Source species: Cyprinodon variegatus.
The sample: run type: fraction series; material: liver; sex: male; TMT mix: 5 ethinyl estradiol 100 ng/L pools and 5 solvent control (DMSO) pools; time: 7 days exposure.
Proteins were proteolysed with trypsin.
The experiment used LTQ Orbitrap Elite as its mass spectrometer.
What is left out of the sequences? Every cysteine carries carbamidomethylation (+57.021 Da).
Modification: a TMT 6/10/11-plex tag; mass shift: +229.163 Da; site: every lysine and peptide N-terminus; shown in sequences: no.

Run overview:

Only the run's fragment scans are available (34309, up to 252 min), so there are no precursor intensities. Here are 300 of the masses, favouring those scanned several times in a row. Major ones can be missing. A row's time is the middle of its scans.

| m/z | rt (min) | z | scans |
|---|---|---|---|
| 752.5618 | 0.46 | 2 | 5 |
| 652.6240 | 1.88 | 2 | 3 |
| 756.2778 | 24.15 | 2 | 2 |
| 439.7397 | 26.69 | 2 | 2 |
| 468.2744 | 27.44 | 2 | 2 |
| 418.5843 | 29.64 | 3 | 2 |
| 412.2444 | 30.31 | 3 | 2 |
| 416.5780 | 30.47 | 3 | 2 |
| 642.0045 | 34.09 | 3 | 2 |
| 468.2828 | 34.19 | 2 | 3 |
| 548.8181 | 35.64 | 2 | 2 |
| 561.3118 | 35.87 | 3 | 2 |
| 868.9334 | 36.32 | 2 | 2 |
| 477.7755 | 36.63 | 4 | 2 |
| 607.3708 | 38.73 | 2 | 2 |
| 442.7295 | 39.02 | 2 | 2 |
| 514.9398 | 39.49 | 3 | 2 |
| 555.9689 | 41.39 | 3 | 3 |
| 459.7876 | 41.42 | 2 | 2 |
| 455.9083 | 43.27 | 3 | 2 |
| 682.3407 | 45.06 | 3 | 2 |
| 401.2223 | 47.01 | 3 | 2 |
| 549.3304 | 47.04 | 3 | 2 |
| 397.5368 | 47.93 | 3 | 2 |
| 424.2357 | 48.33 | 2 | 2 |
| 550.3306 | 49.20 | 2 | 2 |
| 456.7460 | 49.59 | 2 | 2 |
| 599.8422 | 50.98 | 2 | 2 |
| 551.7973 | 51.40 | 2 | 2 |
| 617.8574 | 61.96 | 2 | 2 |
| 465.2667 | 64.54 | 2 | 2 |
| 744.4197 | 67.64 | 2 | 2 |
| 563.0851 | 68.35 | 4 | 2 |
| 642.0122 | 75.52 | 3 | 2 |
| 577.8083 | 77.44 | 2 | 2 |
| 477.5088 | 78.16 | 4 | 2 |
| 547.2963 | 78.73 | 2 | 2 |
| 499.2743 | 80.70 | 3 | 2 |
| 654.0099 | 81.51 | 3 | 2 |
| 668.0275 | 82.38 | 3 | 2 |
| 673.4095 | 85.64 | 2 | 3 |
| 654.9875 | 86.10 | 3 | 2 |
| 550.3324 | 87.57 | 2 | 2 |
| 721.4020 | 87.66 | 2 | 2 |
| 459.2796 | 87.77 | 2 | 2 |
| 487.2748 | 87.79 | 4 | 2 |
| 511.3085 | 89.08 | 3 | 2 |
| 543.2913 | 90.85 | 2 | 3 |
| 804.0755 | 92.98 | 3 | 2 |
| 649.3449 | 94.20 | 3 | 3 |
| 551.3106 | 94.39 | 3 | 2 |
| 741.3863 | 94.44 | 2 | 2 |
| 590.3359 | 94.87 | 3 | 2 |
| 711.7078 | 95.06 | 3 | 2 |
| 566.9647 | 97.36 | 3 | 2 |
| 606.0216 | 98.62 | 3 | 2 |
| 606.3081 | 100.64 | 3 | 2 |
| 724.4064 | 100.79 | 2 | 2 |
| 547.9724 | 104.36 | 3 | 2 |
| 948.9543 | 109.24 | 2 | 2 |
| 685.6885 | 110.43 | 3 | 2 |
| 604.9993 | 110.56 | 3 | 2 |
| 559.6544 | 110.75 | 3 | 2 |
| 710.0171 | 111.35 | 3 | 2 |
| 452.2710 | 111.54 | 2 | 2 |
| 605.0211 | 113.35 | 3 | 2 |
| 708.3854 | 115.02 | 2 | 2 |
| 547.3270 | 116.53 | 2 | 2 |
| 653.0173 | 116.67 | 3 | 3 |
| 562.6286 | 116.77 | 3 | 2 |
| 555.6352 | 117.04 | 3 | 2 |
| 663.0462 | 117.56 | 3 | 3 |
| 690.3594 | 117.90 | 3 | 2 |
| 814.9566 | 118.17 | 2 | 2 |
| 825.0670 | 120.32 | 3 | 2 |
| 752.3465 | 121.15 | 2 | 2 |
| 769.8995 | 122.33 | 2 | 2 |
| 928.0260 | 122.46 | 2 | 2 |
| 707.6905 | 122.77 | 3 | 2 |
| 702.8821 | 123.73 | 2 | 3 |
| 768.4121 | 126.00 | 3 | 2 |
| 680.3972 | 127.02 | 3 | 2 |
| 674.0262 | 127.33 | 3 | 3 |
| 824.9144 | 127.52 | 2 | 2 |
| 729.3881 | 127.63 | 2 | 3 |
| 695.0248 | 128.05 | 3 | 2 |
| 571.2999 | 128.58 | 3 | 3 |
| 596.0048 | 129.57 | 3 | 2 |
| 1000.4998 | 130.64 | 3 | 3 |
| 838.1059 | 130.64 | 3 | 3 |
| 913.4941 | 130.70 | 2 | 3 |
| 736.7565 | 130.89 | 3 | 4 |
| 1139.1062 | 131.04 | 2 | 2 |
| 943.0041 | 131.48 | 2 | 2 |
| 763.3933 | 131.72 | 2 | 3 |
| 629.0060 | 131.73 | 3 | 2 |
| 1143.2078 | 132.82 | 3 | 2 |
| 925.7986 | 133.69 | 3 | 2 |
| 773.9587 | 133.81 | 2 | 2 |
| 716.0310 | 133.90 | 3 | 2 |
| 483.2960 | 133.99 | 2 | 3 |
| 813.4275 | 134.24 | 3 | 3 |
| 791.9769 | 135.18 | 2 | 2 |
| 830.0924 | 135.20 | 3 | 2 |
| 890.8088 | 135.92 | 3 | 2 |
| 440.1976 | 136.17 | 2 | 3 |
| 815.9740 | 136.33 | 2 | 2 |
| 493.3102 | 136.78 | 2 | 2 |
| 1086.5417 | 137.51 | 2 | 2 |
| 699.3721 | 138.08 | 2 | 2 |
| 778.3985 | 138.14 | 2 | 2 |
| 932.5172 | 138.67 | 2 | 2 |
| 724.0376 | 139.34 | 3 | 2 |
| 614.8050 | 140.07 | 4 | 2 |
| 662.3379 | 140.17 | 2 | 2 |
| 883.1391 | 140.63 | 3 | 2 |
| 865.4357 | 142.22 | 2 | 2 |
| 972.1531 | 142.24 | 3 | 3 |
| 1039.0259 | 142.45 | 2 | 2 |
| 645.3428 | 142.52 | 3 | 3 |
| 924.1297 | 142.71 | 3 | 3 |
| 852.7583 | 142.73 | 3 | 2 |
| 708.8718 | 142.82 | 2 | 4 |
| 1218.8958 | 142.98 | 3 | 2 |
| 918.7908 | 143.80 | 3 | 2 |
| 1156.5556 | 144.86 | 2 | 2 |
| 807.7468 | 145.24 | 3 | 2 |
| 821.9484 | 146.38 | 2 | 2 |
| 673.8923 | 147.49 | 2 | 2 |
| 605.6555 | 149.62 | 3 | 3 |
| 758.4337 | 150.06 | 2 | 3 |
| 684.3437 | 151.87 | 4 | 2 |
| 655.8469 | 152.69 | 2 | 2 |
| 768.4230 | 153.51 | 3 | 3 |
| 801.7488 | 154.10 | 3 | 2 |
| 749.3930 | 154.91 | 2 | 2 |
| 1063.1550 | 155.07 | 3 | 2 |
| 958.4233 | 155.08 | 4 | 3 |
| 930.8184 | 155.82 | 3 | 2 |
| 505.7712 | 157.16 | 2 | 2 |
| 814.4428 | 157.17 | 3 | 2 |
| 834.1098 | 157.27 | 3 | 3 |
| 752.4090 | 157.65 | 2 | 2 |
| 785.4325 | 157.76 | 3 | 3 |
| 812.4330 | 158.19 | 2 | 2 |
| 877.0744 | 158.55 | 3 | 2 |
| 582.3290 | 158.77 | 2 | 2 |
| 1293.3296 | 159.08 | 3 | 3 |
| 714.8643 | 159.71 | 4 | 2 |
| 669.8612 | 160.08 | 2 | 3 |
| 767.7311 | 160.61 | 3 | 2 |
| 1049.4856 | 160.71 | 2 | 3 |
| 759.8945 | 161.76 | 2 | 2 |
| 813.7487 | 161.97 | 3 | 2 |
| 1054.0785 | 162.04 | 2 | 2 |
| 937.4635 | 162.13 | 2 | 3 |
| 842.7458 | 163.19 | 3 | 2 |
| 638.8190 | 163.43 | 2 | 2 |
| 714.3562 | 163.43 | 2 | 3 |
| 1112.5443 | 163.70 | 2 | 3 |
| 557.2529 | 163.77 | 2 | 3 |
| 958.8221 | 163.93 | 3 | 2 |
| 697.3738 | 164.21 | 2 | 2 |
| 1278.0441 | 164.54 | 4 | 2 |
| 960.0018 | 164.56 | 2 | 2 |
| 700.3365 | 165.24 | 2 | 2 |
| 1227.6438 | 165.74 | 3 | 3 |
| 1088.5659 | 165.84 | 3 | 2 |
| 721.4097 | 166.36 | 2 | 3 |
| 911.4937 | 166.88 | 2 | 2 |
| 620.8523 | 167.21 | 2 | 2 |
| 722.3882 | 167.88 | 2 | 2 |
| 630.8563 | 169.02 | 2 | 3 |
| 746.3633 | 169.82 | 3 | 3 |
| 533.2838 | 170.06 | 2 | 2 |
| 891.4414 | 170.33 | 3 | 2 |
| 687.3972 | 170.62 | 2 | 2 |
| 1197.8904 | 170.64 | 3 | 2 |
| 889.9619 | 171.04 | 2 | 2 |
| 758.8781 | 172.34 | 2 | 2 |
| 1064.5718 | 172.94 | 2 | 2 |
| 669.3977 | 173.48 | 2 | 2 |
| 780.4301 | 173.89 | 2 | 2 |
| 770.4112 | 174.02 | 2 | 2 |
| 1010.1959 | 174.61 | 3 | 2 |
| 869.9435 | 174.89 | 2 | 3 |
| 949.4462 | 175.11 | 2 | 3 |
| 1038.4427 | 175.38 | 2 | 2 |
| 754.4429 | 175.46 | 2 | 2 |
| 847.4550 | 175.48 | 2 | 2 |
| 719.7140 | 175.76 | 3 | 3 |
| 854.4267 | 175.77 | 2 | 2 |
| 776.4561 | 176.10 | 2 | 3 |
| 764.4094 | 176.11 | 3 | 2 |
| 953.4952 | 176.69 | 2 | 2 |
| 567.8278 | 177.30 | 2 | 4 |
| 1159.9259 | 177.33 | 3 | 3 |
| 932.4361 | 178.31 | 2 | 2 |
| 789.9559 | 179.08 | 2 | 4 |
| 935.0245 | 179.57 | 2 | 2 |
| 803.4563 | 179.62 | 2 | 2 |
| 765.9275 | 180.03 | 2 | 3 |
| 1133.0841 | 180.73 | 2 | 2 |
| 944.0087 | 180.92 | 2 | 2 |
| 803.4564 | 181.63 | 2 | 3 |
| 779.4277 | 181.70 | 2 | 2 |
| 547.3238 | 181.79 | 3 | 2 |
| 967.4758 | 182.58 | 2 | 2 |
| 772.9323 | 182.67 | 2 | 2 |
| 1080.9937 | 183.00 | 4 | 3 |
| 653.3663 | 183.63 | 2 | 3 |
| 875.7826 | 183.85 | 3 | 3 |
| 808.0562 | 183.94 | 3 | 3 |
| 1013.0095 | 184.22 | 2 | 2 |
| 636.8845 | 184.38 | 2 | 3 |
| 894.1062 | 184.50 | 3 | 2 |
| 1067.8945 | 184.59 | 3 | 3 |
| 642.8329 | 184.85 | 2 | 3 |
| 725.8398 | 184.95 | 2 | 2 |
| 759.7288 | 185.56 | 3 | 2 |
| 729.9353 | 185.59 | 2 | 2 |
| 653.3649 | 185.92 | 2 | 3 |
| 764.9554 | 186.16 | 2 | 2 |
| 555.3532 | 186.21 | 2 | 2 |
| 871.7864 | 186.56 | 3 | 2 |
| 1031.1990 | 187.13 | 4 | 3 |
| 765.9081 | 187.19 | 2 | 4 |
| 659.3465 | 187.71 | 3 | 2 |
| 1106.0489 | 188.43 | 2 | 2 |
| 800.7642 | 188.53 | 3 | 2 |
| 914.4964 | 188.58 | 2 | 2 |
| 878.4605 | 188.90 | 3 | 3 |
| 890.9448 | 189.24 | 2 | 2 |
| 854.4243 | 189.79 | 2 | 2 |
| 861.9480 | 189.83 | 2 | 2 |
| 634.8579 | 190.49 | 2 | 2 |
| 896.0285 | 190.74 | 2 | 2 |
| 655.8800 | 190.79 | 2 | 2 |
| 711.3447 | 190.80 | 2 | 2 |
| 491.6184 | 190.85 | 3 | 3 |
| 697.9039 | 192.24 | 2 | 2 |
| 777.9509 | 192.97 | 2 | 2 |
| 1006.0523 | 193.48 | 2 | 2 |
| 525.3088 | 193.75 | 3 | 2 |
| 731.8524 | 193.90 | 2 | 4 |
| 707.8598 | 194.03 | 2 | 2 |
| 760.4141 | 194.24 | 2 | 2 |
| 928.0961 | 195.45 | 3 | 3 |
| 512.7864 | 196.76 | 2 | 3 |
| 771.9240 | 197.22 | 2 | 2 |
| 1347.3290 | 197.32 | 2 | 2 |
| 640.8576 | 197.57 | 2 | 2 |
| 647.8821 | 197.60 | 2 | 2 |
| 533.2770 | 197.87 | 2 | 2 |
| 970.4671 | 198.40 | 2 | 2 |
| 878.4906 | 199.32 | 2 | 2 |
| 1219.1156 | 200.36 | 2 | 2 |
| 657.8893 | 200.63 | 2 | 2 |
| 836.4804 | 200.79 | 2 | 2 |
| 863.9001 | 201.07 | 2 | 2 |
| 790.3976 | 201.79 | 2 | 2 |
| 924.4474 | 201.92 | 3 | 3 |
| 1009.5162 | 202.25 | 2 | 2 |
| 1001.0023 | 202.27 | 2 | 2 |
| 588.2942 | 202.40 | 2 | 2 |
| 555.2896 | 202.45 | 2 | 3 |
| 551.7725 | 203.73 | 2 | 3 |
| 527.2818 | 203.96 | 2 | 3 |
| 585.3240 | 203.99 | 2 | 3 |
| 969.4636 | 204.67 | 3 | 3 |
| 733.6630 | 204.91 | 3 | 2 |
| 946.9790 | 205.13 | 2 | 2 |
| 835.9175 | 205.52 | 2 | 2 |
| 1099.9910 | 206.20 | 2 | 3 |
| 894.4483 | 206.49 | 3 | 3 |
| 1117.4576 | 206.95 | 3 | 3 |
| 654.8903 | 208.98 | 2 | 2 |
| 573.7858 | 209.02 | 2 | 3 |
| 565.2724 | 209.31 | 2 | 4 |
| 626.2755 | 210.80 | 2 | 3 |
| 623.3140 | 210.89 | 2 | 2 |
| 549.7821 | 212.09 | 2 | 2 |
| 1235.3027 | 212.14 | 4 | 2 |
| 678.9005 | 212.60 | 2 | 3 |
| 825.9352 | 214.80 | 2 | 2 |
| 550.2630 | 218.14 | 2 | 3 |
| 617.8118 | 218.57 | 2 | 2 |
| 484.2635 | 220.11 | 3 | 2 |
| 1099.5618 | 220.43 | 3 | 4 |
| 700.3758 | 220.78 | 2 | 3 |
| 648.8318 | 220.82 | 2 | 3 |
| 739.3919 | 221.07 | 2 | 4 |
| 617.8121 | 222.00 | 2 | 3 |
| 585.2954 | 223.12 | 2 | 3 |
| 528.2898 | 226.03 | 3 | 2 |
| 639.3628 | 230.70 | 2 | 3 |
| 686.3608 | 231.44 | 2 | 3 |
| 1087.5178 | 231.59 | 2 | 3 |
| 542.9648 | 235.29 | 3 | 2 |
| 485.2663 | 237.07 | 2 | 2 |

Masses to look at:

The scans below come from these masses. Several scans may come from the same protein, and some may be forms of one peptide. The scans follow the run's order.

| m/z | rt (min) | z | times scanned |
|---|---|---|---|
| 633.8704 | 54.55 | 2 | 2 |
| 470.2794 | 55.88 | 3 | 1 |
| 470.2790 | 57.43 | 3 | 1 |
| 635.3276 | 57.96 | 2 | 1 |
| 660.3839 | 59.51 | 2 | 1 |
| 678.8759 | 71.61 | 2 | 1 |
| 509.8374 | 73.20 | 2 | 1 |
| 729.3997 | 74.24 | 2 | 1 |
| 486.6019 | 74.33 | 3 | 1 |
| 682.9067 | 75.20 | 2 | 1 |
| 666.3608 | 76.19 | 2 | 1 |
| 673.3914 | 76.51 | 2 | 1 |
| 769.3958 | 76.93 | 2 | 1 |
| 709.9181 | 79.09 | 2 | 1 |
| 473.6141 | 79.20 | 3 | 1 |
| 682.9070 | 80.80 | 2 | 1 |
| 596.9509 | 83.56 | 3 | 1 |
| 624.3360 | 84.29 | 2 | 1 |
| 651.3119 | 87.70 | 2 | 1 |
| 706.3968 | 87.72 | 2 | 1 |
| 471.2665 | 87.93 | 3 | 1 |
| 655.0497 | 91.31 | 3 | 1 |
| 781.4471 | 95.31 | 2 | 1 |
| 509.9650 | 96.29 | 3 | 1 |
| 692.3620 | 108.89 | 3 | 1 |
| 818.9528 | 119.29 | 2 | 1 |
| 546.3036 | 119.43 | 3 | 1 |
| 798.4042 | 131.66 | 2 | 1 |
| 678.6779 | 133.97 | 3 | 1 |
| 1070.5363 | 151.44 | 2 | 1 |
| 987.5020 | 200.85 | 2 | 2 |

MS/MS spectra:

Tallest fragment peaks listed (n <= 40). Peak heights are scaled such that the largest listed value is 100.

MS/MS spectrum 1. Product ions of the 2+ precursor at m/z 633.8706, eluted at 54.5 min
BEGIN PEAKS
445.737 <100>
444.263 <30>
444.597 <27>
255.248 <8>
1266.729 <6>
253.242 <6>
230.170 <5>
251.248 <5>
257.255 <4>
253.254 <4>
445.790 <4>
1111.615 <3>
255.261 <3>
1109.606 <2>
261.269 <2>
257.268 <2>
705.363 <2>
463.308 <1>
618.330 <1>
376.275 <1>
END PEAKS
Ion assignments: 230.170 is cleaved tag, 376.275 is y1, 463.308 is y2, 618.330 is b4, 705.363 is b5, 1266.729 is p
ID: TSAESVSK
How sure: probable

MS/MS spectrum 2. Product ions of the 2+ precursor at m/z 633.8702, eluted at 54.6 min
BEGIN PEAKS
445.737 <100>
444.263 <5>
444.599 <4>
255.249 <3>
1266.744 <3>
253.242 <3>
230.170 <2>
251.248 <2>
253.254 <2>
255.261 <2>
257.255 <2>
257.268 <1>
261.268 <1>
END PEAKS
Ion assignments: 230.170 is cleaved tag
ID: TSAESVSK
How sure: possible

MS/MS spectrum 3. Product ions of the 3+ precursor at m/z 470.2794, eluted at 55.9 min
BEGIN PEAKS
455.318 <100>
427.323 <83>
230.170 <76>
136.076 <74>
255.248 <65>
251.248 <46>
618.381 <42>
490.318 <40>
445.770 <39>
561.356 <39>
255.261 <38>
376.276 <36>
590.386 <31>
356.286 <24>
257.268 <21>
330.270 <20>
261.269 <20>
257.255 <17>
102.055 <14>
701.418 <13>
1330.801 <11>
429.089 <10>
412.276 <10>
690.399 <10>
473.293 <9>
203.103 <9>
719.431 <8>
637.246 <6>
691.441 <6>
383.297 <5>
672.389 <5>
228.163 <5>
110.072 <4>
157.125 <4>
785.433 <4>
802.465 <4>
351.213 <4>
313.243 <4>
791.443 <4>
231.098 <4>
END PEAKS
Ion assignments: 102.055 is imm. E, 230.170 is cleaved tag, 376.276 is y1, 473.293 is y2-NH3, 490.318 is b2, 561.356 is y3, 590.386 is a3, 618.381 is b3, 672.389 is y4-H2O, 690.399 is y4, 701.418 is b4-H2O, 719.431 is b4, 791.443 is y5
ID: FIQTEANK
How sure: confident

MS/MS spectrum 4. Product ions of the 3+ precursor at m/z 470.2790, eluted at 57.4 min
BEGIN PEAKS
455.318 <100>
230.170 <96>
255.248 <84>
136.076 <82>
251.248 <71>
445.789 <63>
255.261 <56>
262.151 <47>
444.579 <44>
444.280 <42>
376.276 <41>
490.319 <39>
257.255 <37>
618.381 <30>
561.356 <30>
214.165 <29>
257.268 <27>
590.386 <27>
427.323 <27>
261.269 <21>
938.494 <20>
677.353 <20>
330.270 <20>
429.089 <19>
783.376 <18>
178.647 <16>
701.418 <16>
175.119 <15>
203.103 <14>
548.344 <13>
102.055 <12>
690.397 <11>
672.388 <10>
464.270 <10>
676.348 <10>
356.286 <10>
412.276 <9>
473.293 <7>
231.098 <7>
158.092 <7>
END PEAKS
Same precursor as scan 3, but 2 min later. Recurring here: scan 3's b2, b3, y1, y3 and y4.
Ion assignments: 102.055 is imm. E, 230.170 is cleaved tag, 376.276 is y1, 464.270 is p-H2O 3+, 473.293 is y2-NH3, 490.319 is b2, 561.356 is y3, 590.386 is a3, 618.381 is b3, 672.388 is y4-H2O, 690.397 is y4, 701.418 is b4-H2O
ID: FIQTEANK
How sure: confident

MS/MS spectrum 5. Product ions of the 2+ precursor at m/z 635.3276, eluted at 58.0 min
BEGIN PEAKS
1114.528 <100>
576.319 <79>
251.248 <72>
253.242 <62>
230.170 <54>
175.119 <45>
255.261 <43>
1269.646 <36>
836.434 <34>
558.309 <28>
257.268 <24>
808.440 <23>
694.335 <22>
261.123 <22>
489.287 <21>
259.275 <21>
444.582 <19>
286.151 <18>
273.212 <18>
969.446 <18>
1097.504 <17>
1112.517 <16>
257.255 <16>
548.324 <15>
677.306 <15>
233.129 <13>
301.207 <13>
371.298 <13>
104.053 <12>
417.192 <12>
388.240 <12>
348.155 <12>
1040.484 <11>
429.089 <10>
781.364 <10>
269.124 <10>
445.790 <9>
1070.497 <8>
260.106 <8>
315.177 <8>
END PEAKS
Ion assignments: 104.053 is imm. M, 175.119 is y1, 230.170 is cleaved tag, 273.212 is a1, 286.151 is y2-NH3, 301.207 is b1, 348.155 is int. SPY, 388.240 is b2, 417.192 is y3-NH3, 489.287 is b3, 548.324 is a4, 558.309 is b4-H2O, 576.319 is b4, 677.306 is y5-NH3, 694.335 is y5, 781.364 is y6, 808.440 is a6, 836.434 is b6, 969.446 is y8, 1269.646 is p
ID: ASTSPYMQR
How sure: confident

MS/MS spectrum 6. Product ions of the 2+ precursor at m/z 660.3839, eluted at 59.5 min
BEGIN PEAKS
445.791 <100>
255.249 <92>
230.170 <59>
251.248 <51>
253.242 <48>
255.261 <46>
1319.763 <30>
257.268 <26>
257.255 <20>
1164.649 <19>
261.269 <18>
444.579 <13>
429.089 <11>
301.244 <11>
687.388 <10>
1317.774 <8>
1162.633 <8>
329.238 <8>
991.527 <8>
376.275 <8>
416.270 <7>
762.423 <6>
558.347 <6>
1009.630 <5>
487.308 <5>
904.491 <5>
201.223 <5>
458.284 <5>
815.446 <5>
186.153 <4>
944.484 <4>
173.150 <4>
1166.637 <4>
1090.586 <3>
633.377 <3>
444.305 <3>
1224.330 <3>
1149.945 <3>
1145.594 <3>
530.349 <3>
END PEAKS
Ion assignments: 230.170 is cleaved tag, 301.244 is a1, 329.238 is b1, 376.275 is y1, 416.270 is b2, 487.308 is b3, 530.349 is a4, 558.347 is b4, 633.377 is y3, 687.388 is b5, 762.423 is y4, 815.446 is b6, 904.491 is y6, 944.484 is b7, 991.527 is y7, 1319.763 is p
ID: VSAAEQEK
How sure: probable

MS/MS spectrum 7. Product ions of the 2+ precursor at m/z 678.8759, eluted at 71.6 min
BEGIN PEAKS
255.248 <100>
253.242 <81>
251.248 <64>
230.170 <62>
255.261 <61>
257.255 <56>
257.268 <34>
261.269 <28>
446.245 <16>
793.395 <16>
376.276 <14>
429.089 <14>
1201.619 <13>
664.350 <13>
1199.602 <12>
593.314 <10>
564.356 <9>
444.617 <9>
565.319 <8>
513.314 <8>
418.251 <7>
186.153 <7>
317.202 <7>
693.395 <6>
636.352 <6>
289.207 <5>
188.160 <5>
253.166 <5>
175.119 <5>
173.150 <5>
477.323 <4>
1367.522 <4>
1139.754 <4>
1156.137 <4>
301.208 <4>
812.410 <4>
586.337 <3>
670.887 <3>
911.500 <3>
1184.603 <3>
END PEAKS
Ion assignments: 230.170 is cleaved tag, 289.207 is a1, 317.202 is b1, 376.276 is y1, 418.251 is a2, 446.245 is b2, 477.323 is y2, 564.356 is y3, 565.319 is a3, 593.314 is b3, 636.352 is a4, 664.350 is b4, 693.395 is y4, 793.395 is b5, 911.500 is y6
ID: SEFAESTK
How sure: confident

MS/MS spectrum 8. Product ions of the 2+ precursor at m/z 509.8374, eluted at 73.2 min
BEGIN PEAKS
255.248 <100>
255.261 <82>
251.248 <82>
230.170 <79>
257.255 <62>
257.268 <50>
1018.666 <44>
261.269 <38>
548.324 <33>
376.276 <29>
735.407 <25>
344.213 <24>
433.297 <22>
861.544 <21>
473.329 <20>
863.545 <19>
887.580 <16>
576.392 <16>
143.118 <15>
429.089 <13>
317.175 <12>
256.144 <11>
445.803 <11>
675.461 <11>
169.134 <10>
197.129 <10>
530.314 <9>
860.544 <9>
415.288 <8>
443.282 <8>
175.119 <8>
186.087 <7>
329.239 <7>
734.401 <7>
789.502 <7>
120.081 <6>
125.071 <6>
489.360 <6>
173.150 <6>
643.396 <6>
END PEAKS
Ion assignments: nothing assigned
ID: unidentified

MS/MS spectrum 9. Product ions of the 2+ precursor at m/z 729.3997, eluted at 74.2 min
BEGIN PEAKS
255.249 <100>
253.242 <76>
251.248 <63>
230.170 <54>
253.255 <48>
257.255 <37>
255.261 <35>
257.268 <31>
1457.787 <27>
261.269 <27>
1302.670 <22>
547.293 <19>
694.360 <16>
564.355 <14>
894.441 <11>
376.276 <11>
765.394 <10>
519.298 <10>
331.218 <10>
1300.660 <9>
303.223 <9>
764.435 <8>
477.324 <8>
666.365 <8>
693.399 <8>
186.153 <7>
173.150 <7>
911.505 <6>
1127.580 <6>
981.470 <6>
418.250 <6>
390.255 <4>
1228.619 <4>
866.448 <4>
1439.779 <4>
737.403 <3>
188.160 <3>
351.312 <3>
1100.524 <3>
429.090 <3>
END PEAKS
Against scan 7, this peptide measures about 101.05 Da heavier. Shared peaks include that scan's y1, y2, y3, y4 and y6. Shifted by that mass: scan 7's b1 to 418.250 (b2 here), b2 to 547.293 (b3 here), b3 to 694.360 (b4 here), b4 to 765.394 (b5 here), b5 to 894.441 (b6 here).
Ion assignments: 230.170 is cleaved tag, 303.223 is a1, 331.218 is b1, 376.276 is y1, 390.255 is a2, 418.250 is b2, 477.324 is y2, 519.298 is a3, 547.293 is b3, 564.355 is y3, 666.365 is a4, 693.399 is y4, 694.360 is b4, 737.403 is a5, 764.435 is y5, 765.394 is b5, 866.448 is a6, 894.441 is b6, 911.505 is y6, 981.470 is b7, 1127.580 is y8, 1457.787 is p
ID: TSEFAESTK
How sure: confident

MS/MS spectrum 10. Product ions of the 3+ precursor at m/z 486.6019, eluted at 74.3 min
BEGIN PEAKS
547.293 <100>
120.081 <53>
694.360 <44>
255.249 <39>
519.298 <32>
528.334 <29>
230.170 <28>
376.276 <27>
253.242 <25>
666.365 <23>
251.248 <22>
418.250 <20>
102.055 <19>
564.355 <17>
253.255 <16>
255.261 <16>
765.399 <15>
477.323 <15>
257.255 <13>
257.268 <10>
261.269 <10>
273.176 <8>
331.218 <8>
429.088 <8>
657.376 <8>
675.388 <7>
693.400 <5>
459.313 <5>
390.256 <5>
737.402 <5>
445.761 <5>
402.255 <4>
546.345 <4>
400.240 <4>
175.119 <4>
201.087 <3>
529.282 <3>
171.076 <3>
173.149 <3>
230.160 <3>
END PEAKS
Same neutral mass as scan 9, at another charge and at about the same time. The peaks in common include that scan's b2, b3, b4, b5, y1, y2, y3 and y4.
Ion assignments: 102.055 is imm. E, 120.081 is imm. F, 201.087 is int. AE, 230.160 is y2-H2O 2+, 230.170 is cleaved tag, 331.218 is b1, 376.276 is y1, 390.256 is a2, 400.240 is b2-H2O, 418.250 is b2, 459.313 is y2-H2O, 477.323 is y2, 519.298 is a3, 529.282 is b3-H2O, 546.345 is y3-H2O, 547.293 is b3, 564.355 is y3, 666.365 is a4, 675.388 is y4-H2O, 693.400 is y4, 694.360 is b4, 737.402 is a5, 765.399 is b5
ID: TSEFAESTK
How sure: confident

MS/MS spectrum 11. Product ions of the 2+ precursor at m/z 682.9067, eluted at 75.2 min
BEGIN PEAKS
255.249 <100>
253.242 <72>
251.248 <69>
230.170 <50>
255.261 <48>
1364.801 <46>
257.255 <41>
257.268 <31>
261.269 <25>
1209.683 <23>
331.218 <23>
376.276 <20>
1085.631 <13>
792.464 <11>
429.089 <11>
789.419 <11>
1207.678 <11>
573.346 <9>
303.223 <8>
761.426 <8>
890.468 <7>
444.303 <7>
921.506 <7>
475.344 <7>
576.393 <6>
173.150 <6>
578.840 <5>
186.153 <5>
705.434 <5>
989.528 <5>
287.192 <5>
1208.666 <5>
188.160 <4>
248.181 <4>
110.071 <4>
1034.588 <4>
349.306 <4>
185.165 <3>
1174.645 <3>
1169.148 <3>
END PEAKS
Ion assignments: 230.170 is cleaved tag, 303.223 is a1, 331.218 is b1, 376.276 is y1, 444.303 is b2, 475.344 is y2, 573.346 is b3, 576.393 is y3, 705.434 is y4, 761.426 is a5, 789.419 is b5, 792.464 is y5, 890.468 is b6, 921.506 is y6, 989.528 is b7, 1034.588 is y7, 1364.801 is p
ID: TIESETVK
How sure: confident

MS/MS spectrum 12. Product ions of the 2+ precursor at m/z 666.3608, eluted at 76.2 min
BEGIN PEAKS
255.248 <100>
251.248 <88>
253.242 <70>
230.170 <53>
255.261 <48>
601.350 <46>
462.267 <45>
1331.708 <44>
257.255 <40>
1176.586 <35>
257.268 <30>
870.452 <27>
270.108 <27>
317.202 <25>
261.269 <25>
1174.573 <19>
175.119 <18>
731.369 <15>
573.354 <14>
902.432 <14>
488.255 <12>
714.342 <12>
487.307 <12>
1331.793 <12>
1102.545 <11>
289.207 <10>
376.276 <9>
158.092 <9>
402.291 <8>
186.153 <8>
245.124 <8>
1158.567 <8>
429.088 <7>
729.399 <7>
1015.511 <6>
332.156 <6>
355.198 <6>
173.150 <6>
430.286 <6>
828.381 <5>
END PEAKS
Ion assignments: 158.092 is y1-NH3, 175.119 is y1, 230.170 is cleaved tag, 245.124 is y2-NH3, 270.108 is int. PGD, 289.207 is a1, 317.202 is b1, 332.156 is y3-NH3, 402.291 is a2, 430.286 is b2, 462.267 is y4, 487.307 is b3, 573.354 is a4, 601.350 is b4, 714.342 is y7-NH3, 731.369 is y7, 828.381 is y8-NH3, 870.452 is b7, 902.432 is y9, 1015.511 is y10, 1331.708 is p
ID: SIGNPGDLSSR
How sure: confident

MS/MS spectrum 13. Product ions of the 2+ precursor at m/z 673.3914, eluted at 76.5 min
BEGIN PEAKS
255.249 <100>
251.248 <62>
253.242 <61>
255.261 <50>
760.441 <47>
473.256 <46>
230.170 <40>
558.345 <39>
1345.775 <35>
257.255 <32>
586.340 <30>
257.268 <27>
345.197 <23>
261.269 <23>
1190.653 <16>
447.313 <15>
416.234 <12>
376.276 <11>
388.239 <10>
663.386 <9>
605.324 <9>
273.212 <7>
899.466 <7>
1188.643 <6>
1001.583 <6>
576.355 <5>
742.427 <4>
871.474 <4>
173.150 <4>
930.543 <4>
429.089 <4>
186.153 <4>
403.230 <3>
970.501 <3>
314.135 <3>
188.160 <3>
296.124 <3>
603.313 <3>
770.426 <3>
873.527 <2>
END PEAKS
Ion assignments: 230.170 is cleaved tag, 296.124 is int. PSE-H2O, 314.135 is int. PSE, 345.197 is b1, 376.276 is y1, 388.239 is a2, 416.234 is b2, 447.313 is y2, 473.256 is b3, 558.345 is y3-H2O, 576.355 is y3, 586.340 is b4, 663.386 is y4, 742.427 is y5-H2O, 760.441 is y5, 770.426 is b6, 871.474 is a7, 873.527 is y6, 899.466 is b7, 930.543 is y7, 970.501 is b8, 1001.583 is y8, 1345.775 is p
ID: DAGLPSEAK
How sure: confident

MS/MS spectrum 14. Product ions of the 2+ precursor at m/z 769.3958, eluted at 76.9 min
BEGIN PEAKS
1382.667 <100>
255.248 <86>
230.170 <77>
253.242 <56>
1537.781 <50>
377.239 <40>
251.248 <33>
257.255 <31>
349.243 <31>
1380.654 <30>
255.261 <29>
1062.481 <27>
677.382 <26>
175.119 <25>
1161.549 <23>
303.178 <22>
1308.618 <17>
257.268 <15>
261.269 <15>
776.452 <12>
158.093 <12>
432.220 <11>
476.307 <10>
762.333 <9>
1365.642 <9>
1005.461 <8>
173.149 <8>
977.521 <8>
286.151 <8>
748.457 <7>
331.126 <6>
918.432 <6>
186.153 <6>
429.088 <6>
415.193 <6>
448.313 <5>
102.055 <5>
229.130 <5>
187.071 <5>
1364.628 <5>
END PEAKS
Ion assignments: 102.055 is imm. E, 158.093 is y1-NH3, 175.119 is y1, 229.130 is y2-NH3, 230.170 is cleaved tag, 286.151 is y3-NH3, 303.178 is y3, 331.126 is int. SGGE, 349.243 is a1, 377.239 is b1, 415.193 is y4-NH3, 432.220 is y4, 448.313 is a2, 476.307 is b2, 677.382 is b5, 748.457 is a6, 762.333 is y8, 776.452 is b6, 918.432 is y10, 977.521 is b9, 1005.461 is y11, 1062.481 is y12, 1161.549 is y13, 1537.781 is p
ID: FVGSGVSGGEEGAR
How sure: confident

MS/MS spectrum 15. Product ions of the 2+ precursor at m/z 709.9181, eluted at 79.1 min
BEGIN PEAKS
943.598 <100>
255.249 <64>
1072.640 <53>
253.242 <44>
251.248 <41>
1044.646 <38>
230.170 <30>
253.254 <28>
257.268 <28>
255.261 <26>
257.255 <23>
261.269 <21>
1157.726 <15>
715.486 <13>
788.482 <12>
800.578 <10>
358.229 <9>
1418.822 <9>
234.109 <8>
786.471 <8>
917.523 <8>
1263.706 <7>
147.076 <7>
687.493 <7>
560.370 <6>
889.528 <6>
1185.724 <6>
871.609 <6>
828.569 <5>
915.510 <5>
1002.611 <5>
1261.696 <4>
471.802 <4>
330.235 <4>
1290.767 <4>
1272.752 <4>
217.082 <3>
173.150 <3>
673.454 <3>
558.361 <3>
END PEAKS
Ion assignments: 147.076 is y1, 217.082 is y2-NH3, 230.170 is cleaved tag, 234.109 is y2, 330.235 is a1, 358.229 is b1, 687.493 is a2, 715.486 is b2, 800.578 is a3, 828.569 is b3, 943.598 is b4, 1044.646 is a5, 1072.640 is b5, 1157.726 is a6, 1185.724 is b6, 1272.752 is b7, 1418.822 is p
ID: QKIDEISQ
How sure: confident

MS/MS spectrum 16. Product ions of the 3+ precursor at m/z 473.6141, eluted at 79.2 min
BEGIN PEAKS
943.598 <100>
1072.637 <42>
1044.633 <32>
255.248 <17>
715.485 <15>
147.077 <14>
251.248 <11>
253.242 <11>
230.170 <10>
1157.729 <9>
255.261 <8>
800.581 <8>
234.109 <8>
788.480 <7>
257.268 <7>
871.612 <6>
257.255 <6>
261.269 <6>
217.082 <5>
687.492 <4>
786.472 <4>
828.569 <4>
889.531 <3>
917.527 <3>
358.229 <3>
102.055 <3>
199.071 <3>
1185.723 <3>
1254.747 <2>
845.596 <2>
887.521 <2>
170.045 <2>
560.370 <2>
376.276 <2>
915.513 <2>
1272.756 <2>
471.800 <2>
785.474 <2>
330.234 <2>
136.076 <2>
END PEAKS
Same neutral mass as scan 15, in a different charge state and at about the same time. Shared peaks include that scan's b2, b3, b4, b5, b6, b7, y1 and y2.
Ion assignments: 102.055 is imm. E, 147.077 is y1, 217.082 is y2-NH3, 230.170 is cleaved tag, 234.109 is y2, 330.234 is a1, 358.229 is b1, 687.492 is a2, 715.485 is b2, 800.581 is a3, 828.569 is b3, 943.598 is b4, 1072.637 is b5, 1157.729 is a6, 1185.723 is b6, 1254.747 is b7-H2O, 1272.756 is b7
ID: QKIDEISQ
How sure: confident

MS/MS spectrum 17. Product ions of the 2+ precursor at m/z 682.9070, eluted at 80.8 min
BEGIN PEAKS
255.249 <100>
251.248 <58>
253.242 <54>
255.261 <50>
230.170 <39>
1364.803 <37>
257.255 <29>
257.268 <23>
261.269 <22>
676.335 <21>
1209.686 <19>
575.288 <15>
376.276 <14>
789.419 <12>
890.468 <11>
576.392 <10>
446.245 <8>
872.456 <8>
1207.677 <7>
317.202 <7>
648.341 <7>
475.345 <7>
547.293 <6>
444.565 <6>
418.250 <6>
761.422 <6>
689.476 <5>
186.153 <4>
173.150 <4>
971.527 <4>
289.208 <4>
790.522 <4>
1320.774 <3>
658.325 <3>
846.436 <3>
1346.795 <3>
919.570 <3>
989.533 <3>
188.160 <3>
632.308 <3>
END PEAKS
Ion assignments: 230.170 is cleaved tag, 289.208 is a1, 317.202 is b1, 376.276 is y1, 418.250 is a2, 446.245 is b2, 475.345 is y2, 547.293 is a3, 575.288 is b3, 576.392 is y3, 648.341 is a4, 658.325 is b4-H2O, 676.335 is b4, 689.476 is y4, 761.422 is a5, 789.419 is b5, 790.522 is y5, 872.456 is b6-H2O, 890.468 is b6, 919.570 is y6, 971.527 is b7-H2O, 989.533 is b7, 1364.803 is p
ID: SEETLTVK
How sure: confident

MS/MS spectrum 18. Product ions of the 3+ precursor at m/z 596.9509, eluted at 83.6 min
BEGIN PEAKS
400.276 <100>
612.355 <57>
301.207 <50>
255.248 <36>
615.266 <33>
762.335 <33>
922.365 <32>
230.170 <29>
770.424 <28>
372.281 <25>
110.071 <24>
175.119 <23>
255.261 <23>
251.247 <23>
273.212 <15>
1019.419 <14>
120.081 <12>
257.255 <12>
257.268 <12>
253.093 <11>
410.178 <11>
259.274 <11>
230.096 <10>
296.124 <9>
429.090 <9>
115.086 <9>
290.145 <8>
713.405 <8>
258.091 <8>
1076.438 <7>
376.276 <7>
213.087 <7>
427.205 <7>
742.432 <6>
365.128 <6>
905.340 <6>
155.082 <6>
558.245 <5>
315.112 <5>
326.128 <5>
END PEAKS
Ion assignments: 110.071 is imm. H, 120.081 is imm. F, 155.082 is int. GP, 175.119 is y1, 213.087 is int. PD, 230.096 is int. PC-CO, 230.170 is cleaved tag, 253.093 is int. HD, 258.091 is int. PC, 273.212 is a1, 290.145 is y2, 301.207 is b1, 315.112 is int. GPC, 326.128 is int. GMH, 365.128 is int. CFG, 372.281 is a2, 400.276 is b2, 410.178 is y3-NH3, 427.205 is y3, 558.245 is y4, 612.355 is b4, 615.266 is y5, 713.405 is b5, 742.432 is a6, 762.335 is y6, 770.424 is b6, 905.340 is y7-NH3, 922.365 is y7, 1019.419 is y8, 1076.438 is y9
ID: AVPDTGPCFGMHDR
How sure: confident

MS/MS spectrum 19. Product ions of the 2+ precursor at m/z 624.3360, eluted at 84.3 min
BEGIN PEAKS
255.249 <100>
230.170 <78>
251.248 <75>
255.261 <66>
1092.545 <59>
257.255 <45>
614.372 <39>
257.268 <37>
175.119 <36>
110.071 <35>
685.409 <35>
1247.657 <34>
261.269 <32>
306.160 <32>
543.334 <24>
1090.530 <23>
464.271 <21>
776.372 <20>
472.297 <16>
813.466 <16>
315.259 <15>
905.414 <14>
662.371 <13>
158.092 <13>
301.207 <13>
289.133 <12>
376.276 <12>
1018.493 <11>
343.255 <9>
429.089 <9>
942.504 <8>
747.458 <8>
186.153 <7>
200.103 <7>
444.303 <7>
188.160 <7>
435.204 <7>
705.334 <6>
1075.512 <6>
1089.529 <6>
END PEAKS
Ion assignments: 158.092 is y1-NH3, 175.119 is y1, 230.170 is cleaved tag, 289.133 is y2-NH3, 306.160 is y2, 315.259 is a1, 343.255 is b1, 435.204 is y3, 444.303 is a2, 472.297 is b2, 543.334 is b3, 614.372 is b4, 685.409 is b5, 705.334 is y6, 776.372 is y7, 813.466 is b6, 905.414 is y8, 942.504 is b7, 1247.657 is p
ID: LEAAAQEMR
How sure: confident

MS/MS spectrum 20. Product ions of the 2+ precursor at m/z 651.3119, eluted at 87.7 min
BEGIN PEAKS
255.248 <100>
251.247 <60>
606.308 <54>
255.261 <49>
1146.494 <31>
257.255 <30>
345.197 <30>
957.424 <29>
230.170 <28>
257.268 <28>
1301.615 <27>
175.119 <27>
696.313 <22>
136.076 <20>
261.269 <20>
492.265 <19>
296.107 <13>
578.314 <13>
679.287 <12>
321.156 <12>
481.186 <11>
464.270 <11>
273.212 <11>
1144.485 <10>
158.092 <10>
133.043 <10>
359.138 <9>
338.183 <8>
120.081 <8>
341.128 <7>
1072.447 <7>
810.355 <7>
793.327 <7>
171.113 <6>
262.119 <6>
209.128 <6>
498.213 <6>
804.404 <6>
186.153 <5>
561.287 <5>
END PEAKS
Ion assignments: 120.081 is imm. F, 133.043 is imm. C(cam), 136.076 is imm. Y, 158.092 is y1-NH3, 175.119 is y1, 230.170 is cleaved tag, 321.156 is y2-NH3, 338.183 is y2, 341.128 is int. PTC-H2O, 345.197 is b1, 359.138 is int. PTC, 464.270 is a2, 481.186 is y3-NH3, 492.265 is b2, 498.213 is y3, 578.314 is a3, 606.308 is b3, 679.287 is y5-NH3, 696.313 is y5, 793.327 is y6-NH3, 804.404 is b5, 810.355 is y6, 957.424 is y7, 1301.615 is p
ID: DFNPTCYR
How sure: confident

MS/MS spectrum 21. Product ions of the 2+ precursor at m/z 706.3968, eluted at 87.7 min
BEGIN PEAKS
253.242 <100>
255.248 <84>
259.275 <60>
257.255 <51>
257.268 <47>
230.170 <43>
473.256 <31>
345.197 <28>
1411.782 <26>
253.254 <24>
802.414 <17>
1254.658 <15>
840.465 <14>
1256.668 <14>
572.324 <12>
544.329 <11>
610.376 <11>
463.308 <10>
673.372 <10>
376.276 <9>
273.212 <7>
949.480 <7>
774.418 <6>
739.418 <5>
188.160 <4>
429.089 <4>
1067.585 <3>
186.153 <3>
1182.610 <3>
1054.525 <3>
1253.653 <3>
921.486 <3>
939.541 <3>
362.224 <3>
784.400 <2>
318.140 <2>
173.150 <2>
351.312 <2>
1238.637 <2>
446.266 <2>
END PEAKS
Ion assignments: 230.170 is cleaved tag, 345.197 is b1, 376.276 is y1, 463.308 is y2, 473.256 is b2, 544.329 is a3, 572.324 is b3, 610.376 is y3, 673.372 is b4, 739.418 is y4, 774.418 is a5, 784.400 is b5-H2O, 802.414 is b5, 840.465 is y5, 921.486 is a6, 939.541 is y6, 949.480 is b6, 1067.585 is y7, 1411.782 is p
ID: DQVTEFSK
How sure: confident

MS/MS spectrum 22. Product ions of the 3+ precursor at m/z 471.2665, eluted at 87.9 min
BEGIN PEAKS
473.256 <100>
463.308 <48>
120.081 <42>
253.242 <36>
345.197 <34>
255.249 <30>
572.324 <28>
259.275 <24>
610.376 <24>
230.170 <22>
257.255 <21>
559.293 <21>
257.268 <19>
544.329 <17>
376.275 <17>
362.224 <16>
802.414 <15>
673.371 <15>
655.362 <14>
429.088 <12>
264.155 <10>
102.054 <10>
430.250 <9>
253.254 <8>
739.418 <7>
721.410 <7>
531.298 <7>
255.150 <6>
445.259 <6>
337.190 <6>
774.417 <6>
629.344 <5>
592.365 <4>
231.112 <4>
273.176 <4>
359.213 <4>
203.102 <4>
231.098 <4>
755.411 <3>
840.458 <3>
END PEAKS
The same neutral mass as scan 21, at another charge and at about the same time. Shared peaks include scan 21's b3, b4, b5, y1, y2, y3, y4 and y5.
Ion assignments: 102.054 is imm. E, 120.081 is imm. F, 203.102 is int. TE-CO, 230.170 is cleaved tag, 231.098 is int. TE, 345.197 is b1, 376.275 is y1, 445.259 is a2, 463.308 is y2, 473.256 is b2, 544.329 is a3, 572.324 is b3, 592.365 is y3-H2O, 610.376 is y3, 655.362 is b4-H2O, 673.371 is b4, 721.410 is y4-H2O, 739.418 is y4, 774.417 is a5, 802.414 is b5, 840.458 is y5
ID: DQVTEFSK
How sure: confident

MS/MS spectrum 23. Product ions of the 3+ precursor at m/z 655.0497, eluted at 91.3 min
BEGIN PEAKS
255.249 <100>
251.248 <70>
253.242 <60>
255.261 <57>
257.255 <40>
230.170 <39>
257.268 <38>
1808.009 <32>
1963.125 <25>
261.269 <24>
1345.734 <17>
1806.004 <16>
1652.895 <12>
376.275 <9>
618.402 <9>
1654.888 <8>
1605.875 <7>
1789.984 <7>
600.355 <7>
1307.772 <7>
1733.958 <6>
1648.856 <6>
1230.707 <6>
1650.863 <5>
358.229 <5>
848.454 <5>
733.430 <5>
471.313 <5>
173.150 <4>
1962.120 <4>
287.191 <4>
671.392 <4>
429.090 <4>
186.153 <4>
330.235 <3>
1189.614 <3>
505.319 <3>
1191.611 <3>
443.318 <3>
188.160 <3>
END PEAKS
Ion assignments: 230.170 is cleaved tag, 287.191 is b1, 330.235 is a2, 358.229 is b2, 376.275 is y1, 443.318 is a3, 471.313 is b3, 505.319 is y2, 600.355 is b4, 618.402 is y3, 671.392 is b5, 733.430 is y4, 848.454 is y5, 1230.707 is b8, 1345.734 is b9, 1963.125 is p
ID: GALEASKDDLEK
How sure: probable

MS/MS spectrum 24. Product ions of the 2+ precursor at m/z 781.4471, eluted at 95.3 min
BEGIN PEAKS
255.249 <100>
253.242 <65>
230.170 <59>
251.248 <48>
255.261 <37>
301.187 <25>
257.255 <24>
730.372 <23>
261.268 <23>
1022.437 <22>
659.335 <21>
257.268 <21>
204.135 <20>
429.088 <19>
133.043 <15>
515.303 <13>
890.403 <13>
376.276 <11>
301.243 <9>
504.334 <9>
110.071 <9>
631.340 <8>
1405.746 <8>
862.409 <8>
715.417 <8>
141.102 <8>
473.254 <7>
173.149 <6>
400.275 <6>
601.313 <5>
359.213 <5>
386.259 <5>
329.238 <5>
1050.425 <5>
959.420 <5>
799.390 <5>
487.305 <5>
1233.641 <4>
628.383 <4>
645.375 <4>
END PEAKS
Ion assignments: 230.170 is cleaved tag, 301.243 is a1, 329.238 is b1, 376.276 is y1, 386.259 is b2, 487.305 is a3, 504.334 is y2, 515.303 is b3, 628.383 is b4, 715.417 is b5, 1233.641 is y9
ID: VGELSVEDQK
How sure: probable

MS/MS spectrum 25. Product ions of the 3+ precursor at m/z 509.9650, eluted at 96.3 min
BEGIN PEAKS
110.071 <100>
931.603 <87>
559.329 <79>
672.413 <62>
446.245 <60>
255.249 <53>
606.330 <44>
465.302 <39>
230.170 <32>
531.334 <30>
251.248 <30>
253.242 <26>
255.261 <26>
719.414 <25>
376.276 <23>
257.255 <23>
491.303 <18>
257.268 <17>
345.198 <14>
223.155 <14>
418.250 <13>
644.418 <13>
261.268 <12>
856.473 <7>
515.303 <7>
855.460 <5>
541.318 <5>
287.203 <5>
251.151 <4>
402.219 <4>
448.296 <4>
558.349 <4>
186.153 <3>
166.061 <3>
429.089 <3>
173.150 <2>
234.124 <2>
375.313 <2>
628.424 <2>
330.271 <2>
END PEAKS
Ion assignments: 110.071 is imm. H, 223.155 is int. LH-CO, 230.170 is cleaved tag, 251.151 is int. LH, 345.198 is b1, 376.276 is y1, 418.250 is a2, 446.245 is b2, 491.303 is y2, 531.334 is a3, 541.318 is b3-H2O, 559.329 is b3, 606.330 is y3, 644.418 is a4, 672.413 is b4, 719.414 is y4, 856.473 is y5
ID: DTILHIDDK
How sure: confident

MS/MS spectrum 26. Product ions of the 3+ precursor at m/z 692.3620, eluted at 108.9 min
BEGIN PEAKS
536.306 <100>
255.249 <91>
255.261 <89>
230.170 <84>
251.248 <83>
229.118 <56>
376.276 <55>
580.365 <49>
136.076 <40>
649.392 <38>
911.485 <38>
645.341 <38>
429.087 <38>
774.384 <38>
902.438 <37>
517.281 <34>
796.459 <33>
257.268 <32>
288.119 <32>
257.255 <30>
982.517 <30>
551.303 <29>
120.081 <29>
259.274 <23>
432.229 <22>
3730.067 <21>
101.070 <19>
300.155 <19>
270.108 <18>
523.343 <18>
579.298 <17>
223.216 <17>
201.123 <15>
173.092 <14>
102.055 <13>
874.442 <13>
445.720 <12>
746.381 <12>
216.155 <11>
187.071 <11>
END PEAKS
Ion assignments: 101.070 is imm. Q, 102.055 is imm. E, 120.081 is imm. F, 136.076 is imm. Y, 230.170 is cleaved tag, 376.276 is y1, 517.281 is b3, 523.343 is y2, 580.365 is y3, 645.341 is b4, 774.384 is b5, 874.442 is a6, 902.438 is b6
ID: ASEQEQYESTIGFK
How sure: confident

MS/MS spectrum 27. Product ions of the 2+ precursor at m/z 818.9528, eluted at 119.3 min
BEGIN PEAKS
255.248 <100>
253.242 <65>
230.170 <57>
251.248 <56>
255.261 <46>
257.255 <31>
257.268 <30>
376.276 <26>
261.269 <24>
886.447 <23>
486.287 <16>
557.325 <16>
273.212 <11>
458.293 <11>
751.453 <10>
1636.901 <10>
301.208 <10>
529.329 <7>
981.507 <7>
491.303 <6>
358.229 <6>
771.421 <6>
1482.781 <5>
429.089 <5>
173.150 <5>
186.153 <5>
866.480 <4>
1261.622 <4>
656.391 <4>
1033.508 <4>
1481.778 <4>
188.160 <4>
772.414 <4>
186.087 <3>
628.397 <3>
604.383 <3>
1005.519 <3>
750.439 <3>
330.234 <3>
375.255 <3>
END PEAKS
Ion assignments: 230.170 is cleaved tag, 273.212 is a1, 301.208 is b1, 330.234 is a2, 358.229 is b2, 376.276 is y1, 458.293 is a3, 486.287 is b3, 491.303 is y2, 529.329 is a4, 557.325 is b4, 604.383 is y3, 628.397 is a5, 656.391 is b5, 751.453 is y4, 771.421 is b6, 866.480 is y5, 886.447 is b7, 981.507 is y6, 1005.519 is a8, 1033.508 is b8, 1261.622 is b10, 1636.901 is p
ID: AGQAVDDFIDK
How sure: confident

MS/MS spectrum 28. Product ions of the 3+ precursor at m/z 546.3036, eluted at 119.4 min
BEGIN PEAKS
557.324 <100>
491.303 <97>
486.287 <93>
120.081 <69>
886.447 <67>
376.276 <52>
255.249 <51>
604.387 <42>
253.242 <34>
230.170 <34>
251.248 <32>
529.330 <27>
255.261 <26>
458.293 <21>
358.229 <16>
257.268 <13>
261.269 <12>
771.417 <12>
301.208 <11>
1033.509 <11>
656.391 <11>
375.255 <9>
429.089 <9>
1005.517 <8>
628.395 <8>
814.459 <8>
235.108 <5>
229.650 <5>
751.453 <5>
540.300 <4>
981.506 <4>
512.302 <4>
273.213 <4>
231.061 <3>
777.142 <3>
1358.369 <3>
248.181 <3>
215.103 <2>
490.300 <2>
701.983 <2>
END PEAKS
The same neutral mass as scan 27, at another charge and at about the same time. The peaks in common include that scan's b6, b7, b8, y1, y2, y3, y4 and y6.
Ion assignments: 120.081 is imm. F, 215.103 is int. VD, 230.170 is cleaved tag, 231.061 is int. DD, 273.213 is a1, 301.208 is b1, 358.229 is b2, 376.276 is y1, 458.293 is a3, 486.287 is b3, 491.303 is y2, 529.330 is a4, 540.300 is p-H2O 3+, 557.324 is b4, 604.387 is y3, 628.395 is a5, 656.391 is b5, 751.453 is y4, 771.417 is b6, 886.447 is b7, 981.506 is y6, 1005.517 is a8, 1033.509 is b8
ID: AGQAVDDFIDK
How sure: confident

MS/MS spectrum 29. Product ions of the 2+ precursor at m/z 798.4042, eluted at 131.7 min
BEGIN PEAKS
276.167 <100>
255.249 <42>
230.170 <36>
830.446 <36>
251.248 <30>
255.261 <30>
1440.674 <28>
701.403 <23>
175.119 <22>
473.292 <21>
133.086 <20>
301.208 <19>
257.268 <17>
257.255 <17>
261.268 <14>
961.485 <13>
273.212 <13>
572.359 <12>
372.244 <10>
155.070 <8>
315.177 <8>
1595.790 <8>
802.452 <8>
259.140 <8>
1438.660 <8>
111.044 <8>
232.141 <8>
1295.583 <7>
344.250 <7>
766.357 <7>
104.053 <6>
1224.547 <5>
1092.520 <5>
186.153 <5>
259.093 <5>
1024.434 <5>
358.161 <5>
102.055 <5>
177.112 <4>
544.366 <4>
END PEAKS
Ion assignments: 102.055 is imm. E, 104.053 is imm. M, 175.119 is y1, 230.170 is cleaved tag, 259.093 is int. EE, 259.140 is y2-NH3, 273.212 is a1, 276.167 is y2, 301.208 is b1, 344.250 is a2, 358.161 is int. VEE, 372.244 is b2, 473.292 is b3, 544.366 is a4, 572.359 is b4, 701.403 is b5, 766.357 is y6, 802.452 is a6, 830.446 is b6, 961.485 is b7, 1024.434 is y8, 1092.520 is b8, 1595.790 is p
ID: AATVEEMMLDTR
How sure: confident

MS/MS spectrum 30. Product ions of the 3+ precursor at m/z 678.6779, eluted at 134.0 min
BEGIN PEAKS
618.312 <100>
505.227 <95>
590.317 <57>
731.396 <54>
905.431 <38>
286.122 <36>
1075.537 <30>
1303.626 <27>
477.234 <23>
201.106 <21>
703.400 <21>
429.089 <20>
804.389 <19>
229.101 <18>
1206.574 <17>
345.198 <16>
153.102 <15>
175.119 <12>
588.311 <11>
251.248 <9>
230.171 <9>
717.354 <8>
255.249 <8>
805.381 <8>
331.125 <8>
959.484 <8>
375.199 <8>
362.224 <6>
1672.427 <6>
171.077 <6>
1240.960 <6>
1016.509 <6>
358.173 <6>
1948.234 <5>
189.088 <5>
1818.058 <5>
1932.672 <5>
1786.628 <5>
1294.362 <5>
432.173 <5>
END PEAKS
Ion assignments: 171.077 is int. TS-H2O, 175.119 is y1, 189.088 is int. TS, 201.106 is int. PM-CO, 229.101 is int. PM, 230.171 is cleaved tag, 286.122 is int. PMG, 331.125 is int. SEN, 345.198 is b1, 358.173 is y3-NH3, 375.199 is y3, 432.173 is int. TSEN, 477.234 is a2, 505.227 is b2, 588.311 is y5, 590.317 is a3, 618.312 is b3, 703.400 is a4, 717.354 is y6, 731.396 is b4, 804.389 is y7, 905.431 is y8, 959.484 is b6, 1016.509 is b7, 1075.537 is y10, 1206.574 is y11, 1303.626 is y12
ID: DCLIPMGITSENVAER
How sure: confident

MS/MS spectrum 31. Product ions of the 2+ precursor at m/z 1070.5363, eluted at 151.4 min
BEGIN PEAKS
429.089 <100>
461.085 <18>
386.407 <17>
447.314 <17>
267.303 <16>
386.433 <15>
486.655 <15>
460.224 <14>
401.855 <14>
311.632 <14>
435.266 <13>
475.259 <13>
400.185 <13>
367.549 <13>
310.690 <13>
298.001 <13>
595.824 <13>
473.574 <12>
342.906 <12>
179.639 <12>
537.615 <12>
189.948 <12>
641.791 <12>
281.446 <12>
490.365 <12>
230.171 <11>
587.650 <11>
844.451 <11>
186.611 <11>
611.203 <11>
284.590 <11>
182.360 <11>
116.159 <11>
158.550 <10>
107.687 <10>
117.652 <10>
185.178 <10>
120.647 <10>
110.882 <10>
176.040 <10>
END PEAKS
Ion assignments: nothing assigned
ID: no reliable match

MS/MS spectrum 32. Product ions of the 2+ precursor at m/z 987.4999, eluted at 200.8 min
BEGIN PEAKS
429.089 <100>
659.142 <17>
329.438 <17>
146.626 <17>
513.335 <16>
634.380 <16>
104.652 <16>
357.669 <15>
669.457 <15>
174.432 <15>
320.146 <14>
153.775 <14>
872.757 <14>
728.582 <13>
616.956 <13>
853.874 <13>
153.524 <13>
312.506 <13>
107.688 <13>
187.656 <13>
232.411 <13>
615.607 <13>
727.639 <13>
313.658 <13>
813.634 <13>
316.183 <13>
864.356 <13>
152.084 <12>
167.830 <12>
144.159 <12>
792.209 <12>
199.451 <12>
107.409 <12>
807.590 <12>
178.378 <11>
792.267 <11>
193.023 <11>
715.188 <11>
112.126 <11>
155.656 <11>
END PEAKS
Ion assignments: nothing assigned
ID: not identified

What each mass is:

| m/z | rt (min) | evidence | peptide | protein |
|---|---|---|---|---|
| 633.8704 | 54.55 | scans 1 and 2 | TSAESVSK | Mitochondrial import inner membrane translocase subunit TIM44 (A0A3Q2EG97) |
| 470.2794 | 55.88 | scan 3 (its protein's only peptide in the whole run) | FIQTEANK | Ig-like domain-containing protein (A0A3Q2CRF3) (rests on one peptide) |
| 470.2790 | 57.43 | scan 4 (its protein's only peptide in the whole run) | FIQTEANK | Ig-like domain-containing protein (A0A3Q2CRF3) (rests on one peptide) |
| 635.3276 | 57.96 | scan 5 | ASTSPYMQR | Protein AMBP (A0A3Q2E1V6) |
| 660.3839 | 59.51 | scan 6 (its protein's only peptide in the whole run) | VSAAEQEK | Proteoglycan 4-like (A0A3Q2E823) (rests on one peptide) |
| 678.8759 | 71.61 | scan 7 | SEFAESTK | Apolipoprotein C-I (A0A3Q2ECG4) |
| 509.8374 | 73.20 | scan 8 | unknown | - |
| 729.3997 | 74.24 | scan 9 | TSEFAESTK | Apolipoprotein C-I (A0A3Q2ECG4) |
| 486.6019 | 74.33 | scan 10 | TSEFAESTK | Apolipoprotein C-I (A0A3Q2ECG4) |
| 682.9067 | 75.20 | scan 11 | TIESETVK | Mitochondrial import inner membrane translocase subunit TIM44 (A0A3Q2EG97) |
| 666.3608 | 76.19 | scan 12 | SIGNPGDLSSR | Acetyl-CoA acyltransferase 1 (A0A3Q2CLQ9) |
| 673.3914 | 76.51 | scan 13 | DAGLPSEAK | Sulfite oxidase (A0A3Q2DM92) |
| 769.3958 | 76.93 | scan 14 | FVGSGVSGGEEGAR | 6-phosphogluconate dehydrogenase, decarboxylating (A0A3Q2FZD7) |
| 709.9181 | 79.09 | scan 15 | QKIDEISQ | Apolipoprotein C-I (A0A3Q2ECG4) |
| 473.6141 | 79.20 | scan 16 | QKIDEISQ | Apolipoprotein C-I (A0A3Q2ECG4) |
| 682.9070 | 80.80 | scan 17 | SEETLTVK | Sulfite oxidase (A0A3Q2DM92) |
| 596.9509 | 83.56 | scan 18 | AVPDTGPCFGMHDR | Protein AMBP (A0A3Q2E1V6) |
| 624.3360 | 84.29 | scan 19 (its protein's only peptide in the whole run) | LEAAAQEMR | Peroxisomal trans-2-enoyl-CoA reductase (A0A3Q2E876) (rests on one peptide) |
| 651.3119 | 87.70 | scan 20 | DFNPTCYR | phosphoethanolamine N-methyltransferase (A0A3Q2E2D2) |
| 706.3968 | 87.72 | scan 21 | DQVTEFSK | Apolipoprotein C-I (A0A3Q2ECG4) |
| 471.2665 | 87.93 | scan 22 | DQVTEFSK | Apolipoprotein C-I (A0A3Q2ECG4) |
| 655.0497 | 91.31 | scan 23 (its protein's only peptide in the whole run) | GALEASKDDLEK | ELMO/CED-12 domain containing 2 (A0A3Q2FFD6) (rests on one peptide) |
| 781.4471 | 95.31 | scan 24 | VGELSVEDQK | Sulfite oxidase (A0A3Q2DM92) |
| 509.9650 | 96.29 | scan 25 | DTILHIDDK | phosphoethanolamine N-methyltransferase (A0A3Q2E2D2) |
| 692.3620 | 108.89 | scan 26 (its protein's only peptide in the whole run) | ASEQEQYESTIGFK | Protein 4.1 (A0A3Q2FN81) (rests on one peptide) |
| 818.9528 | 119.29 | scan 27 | AGQAVDDFIDK | 6-phosphogluconate dehydrogenase, decarboxylating (A0A3Q2FZD7) |
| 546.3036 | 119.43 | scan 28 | AGQAVDDFIDK | 6-phosphogluconate dehydrogenase, decarboxylating (A0A3Q2FZD7) |
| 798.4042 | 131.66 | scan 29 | AATVEEMMLDTR | phosphoethanolamine N-methyltransferase (A0A3Q2E2D2) |
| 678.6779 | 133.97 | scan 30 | DCLIPMGITSENVAER | Acetyl-CoA acyltransferase 1 (A0A3Q2CLQ9) |
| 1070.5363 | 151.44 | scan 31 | unknown | - |
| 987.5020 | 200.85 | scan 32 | unknown | - |

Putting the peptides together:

- Scans 1 and 11: 2 peptides of Mitochondrial import inner membrane translocase subunit TIM44 (A0A3Q2EG97). These scans cover residues 131-138 and 183-190 of its 476 residues. Scan 2 may belong here too.
- Scans 5 and 18: 2 peptides of Protein AMBP (A0A3Q2E1V6). These scans cover residues 51-59 and 238-251 of its 354 residues.
- Scans 7, 9, 10, 15, 16, 21 and 22: 4 peptides of Apolipoprotein C-I (A0A3Q2ECG4). These scans cover residues 34-41, 56-64 and 76-83 of its 83 residues.
- Scans 12 and 30: 2 peptides of Acetyl-CoA acyltransferase 1 (A0A3Q2CLQ9). These scans cover residues 158-168 and 177-192 of its 425 residues.
- Scans 13, 17 and 24: 3 peptides of Sulfite oxidase (A0A3Q2DM92). These scans cover residues 29-37, 115-124 and 402-409 of its 517 residues.
- Scans 14, 27 and 28: 2 peptides of 6-phosphogluconate dehydrogenase, decarboxylating (A0A3Q2FZD7). These scans cover residues 77-87 and 123-136 of its 483 residues.
- Scans 20, 25 and 29: 3 peptides of phosphoethanolamine N-methyltransferase (A0A3Q2E2D2). These scans cover residues 18-29, 164-171 and 357-365 of its 492 residues.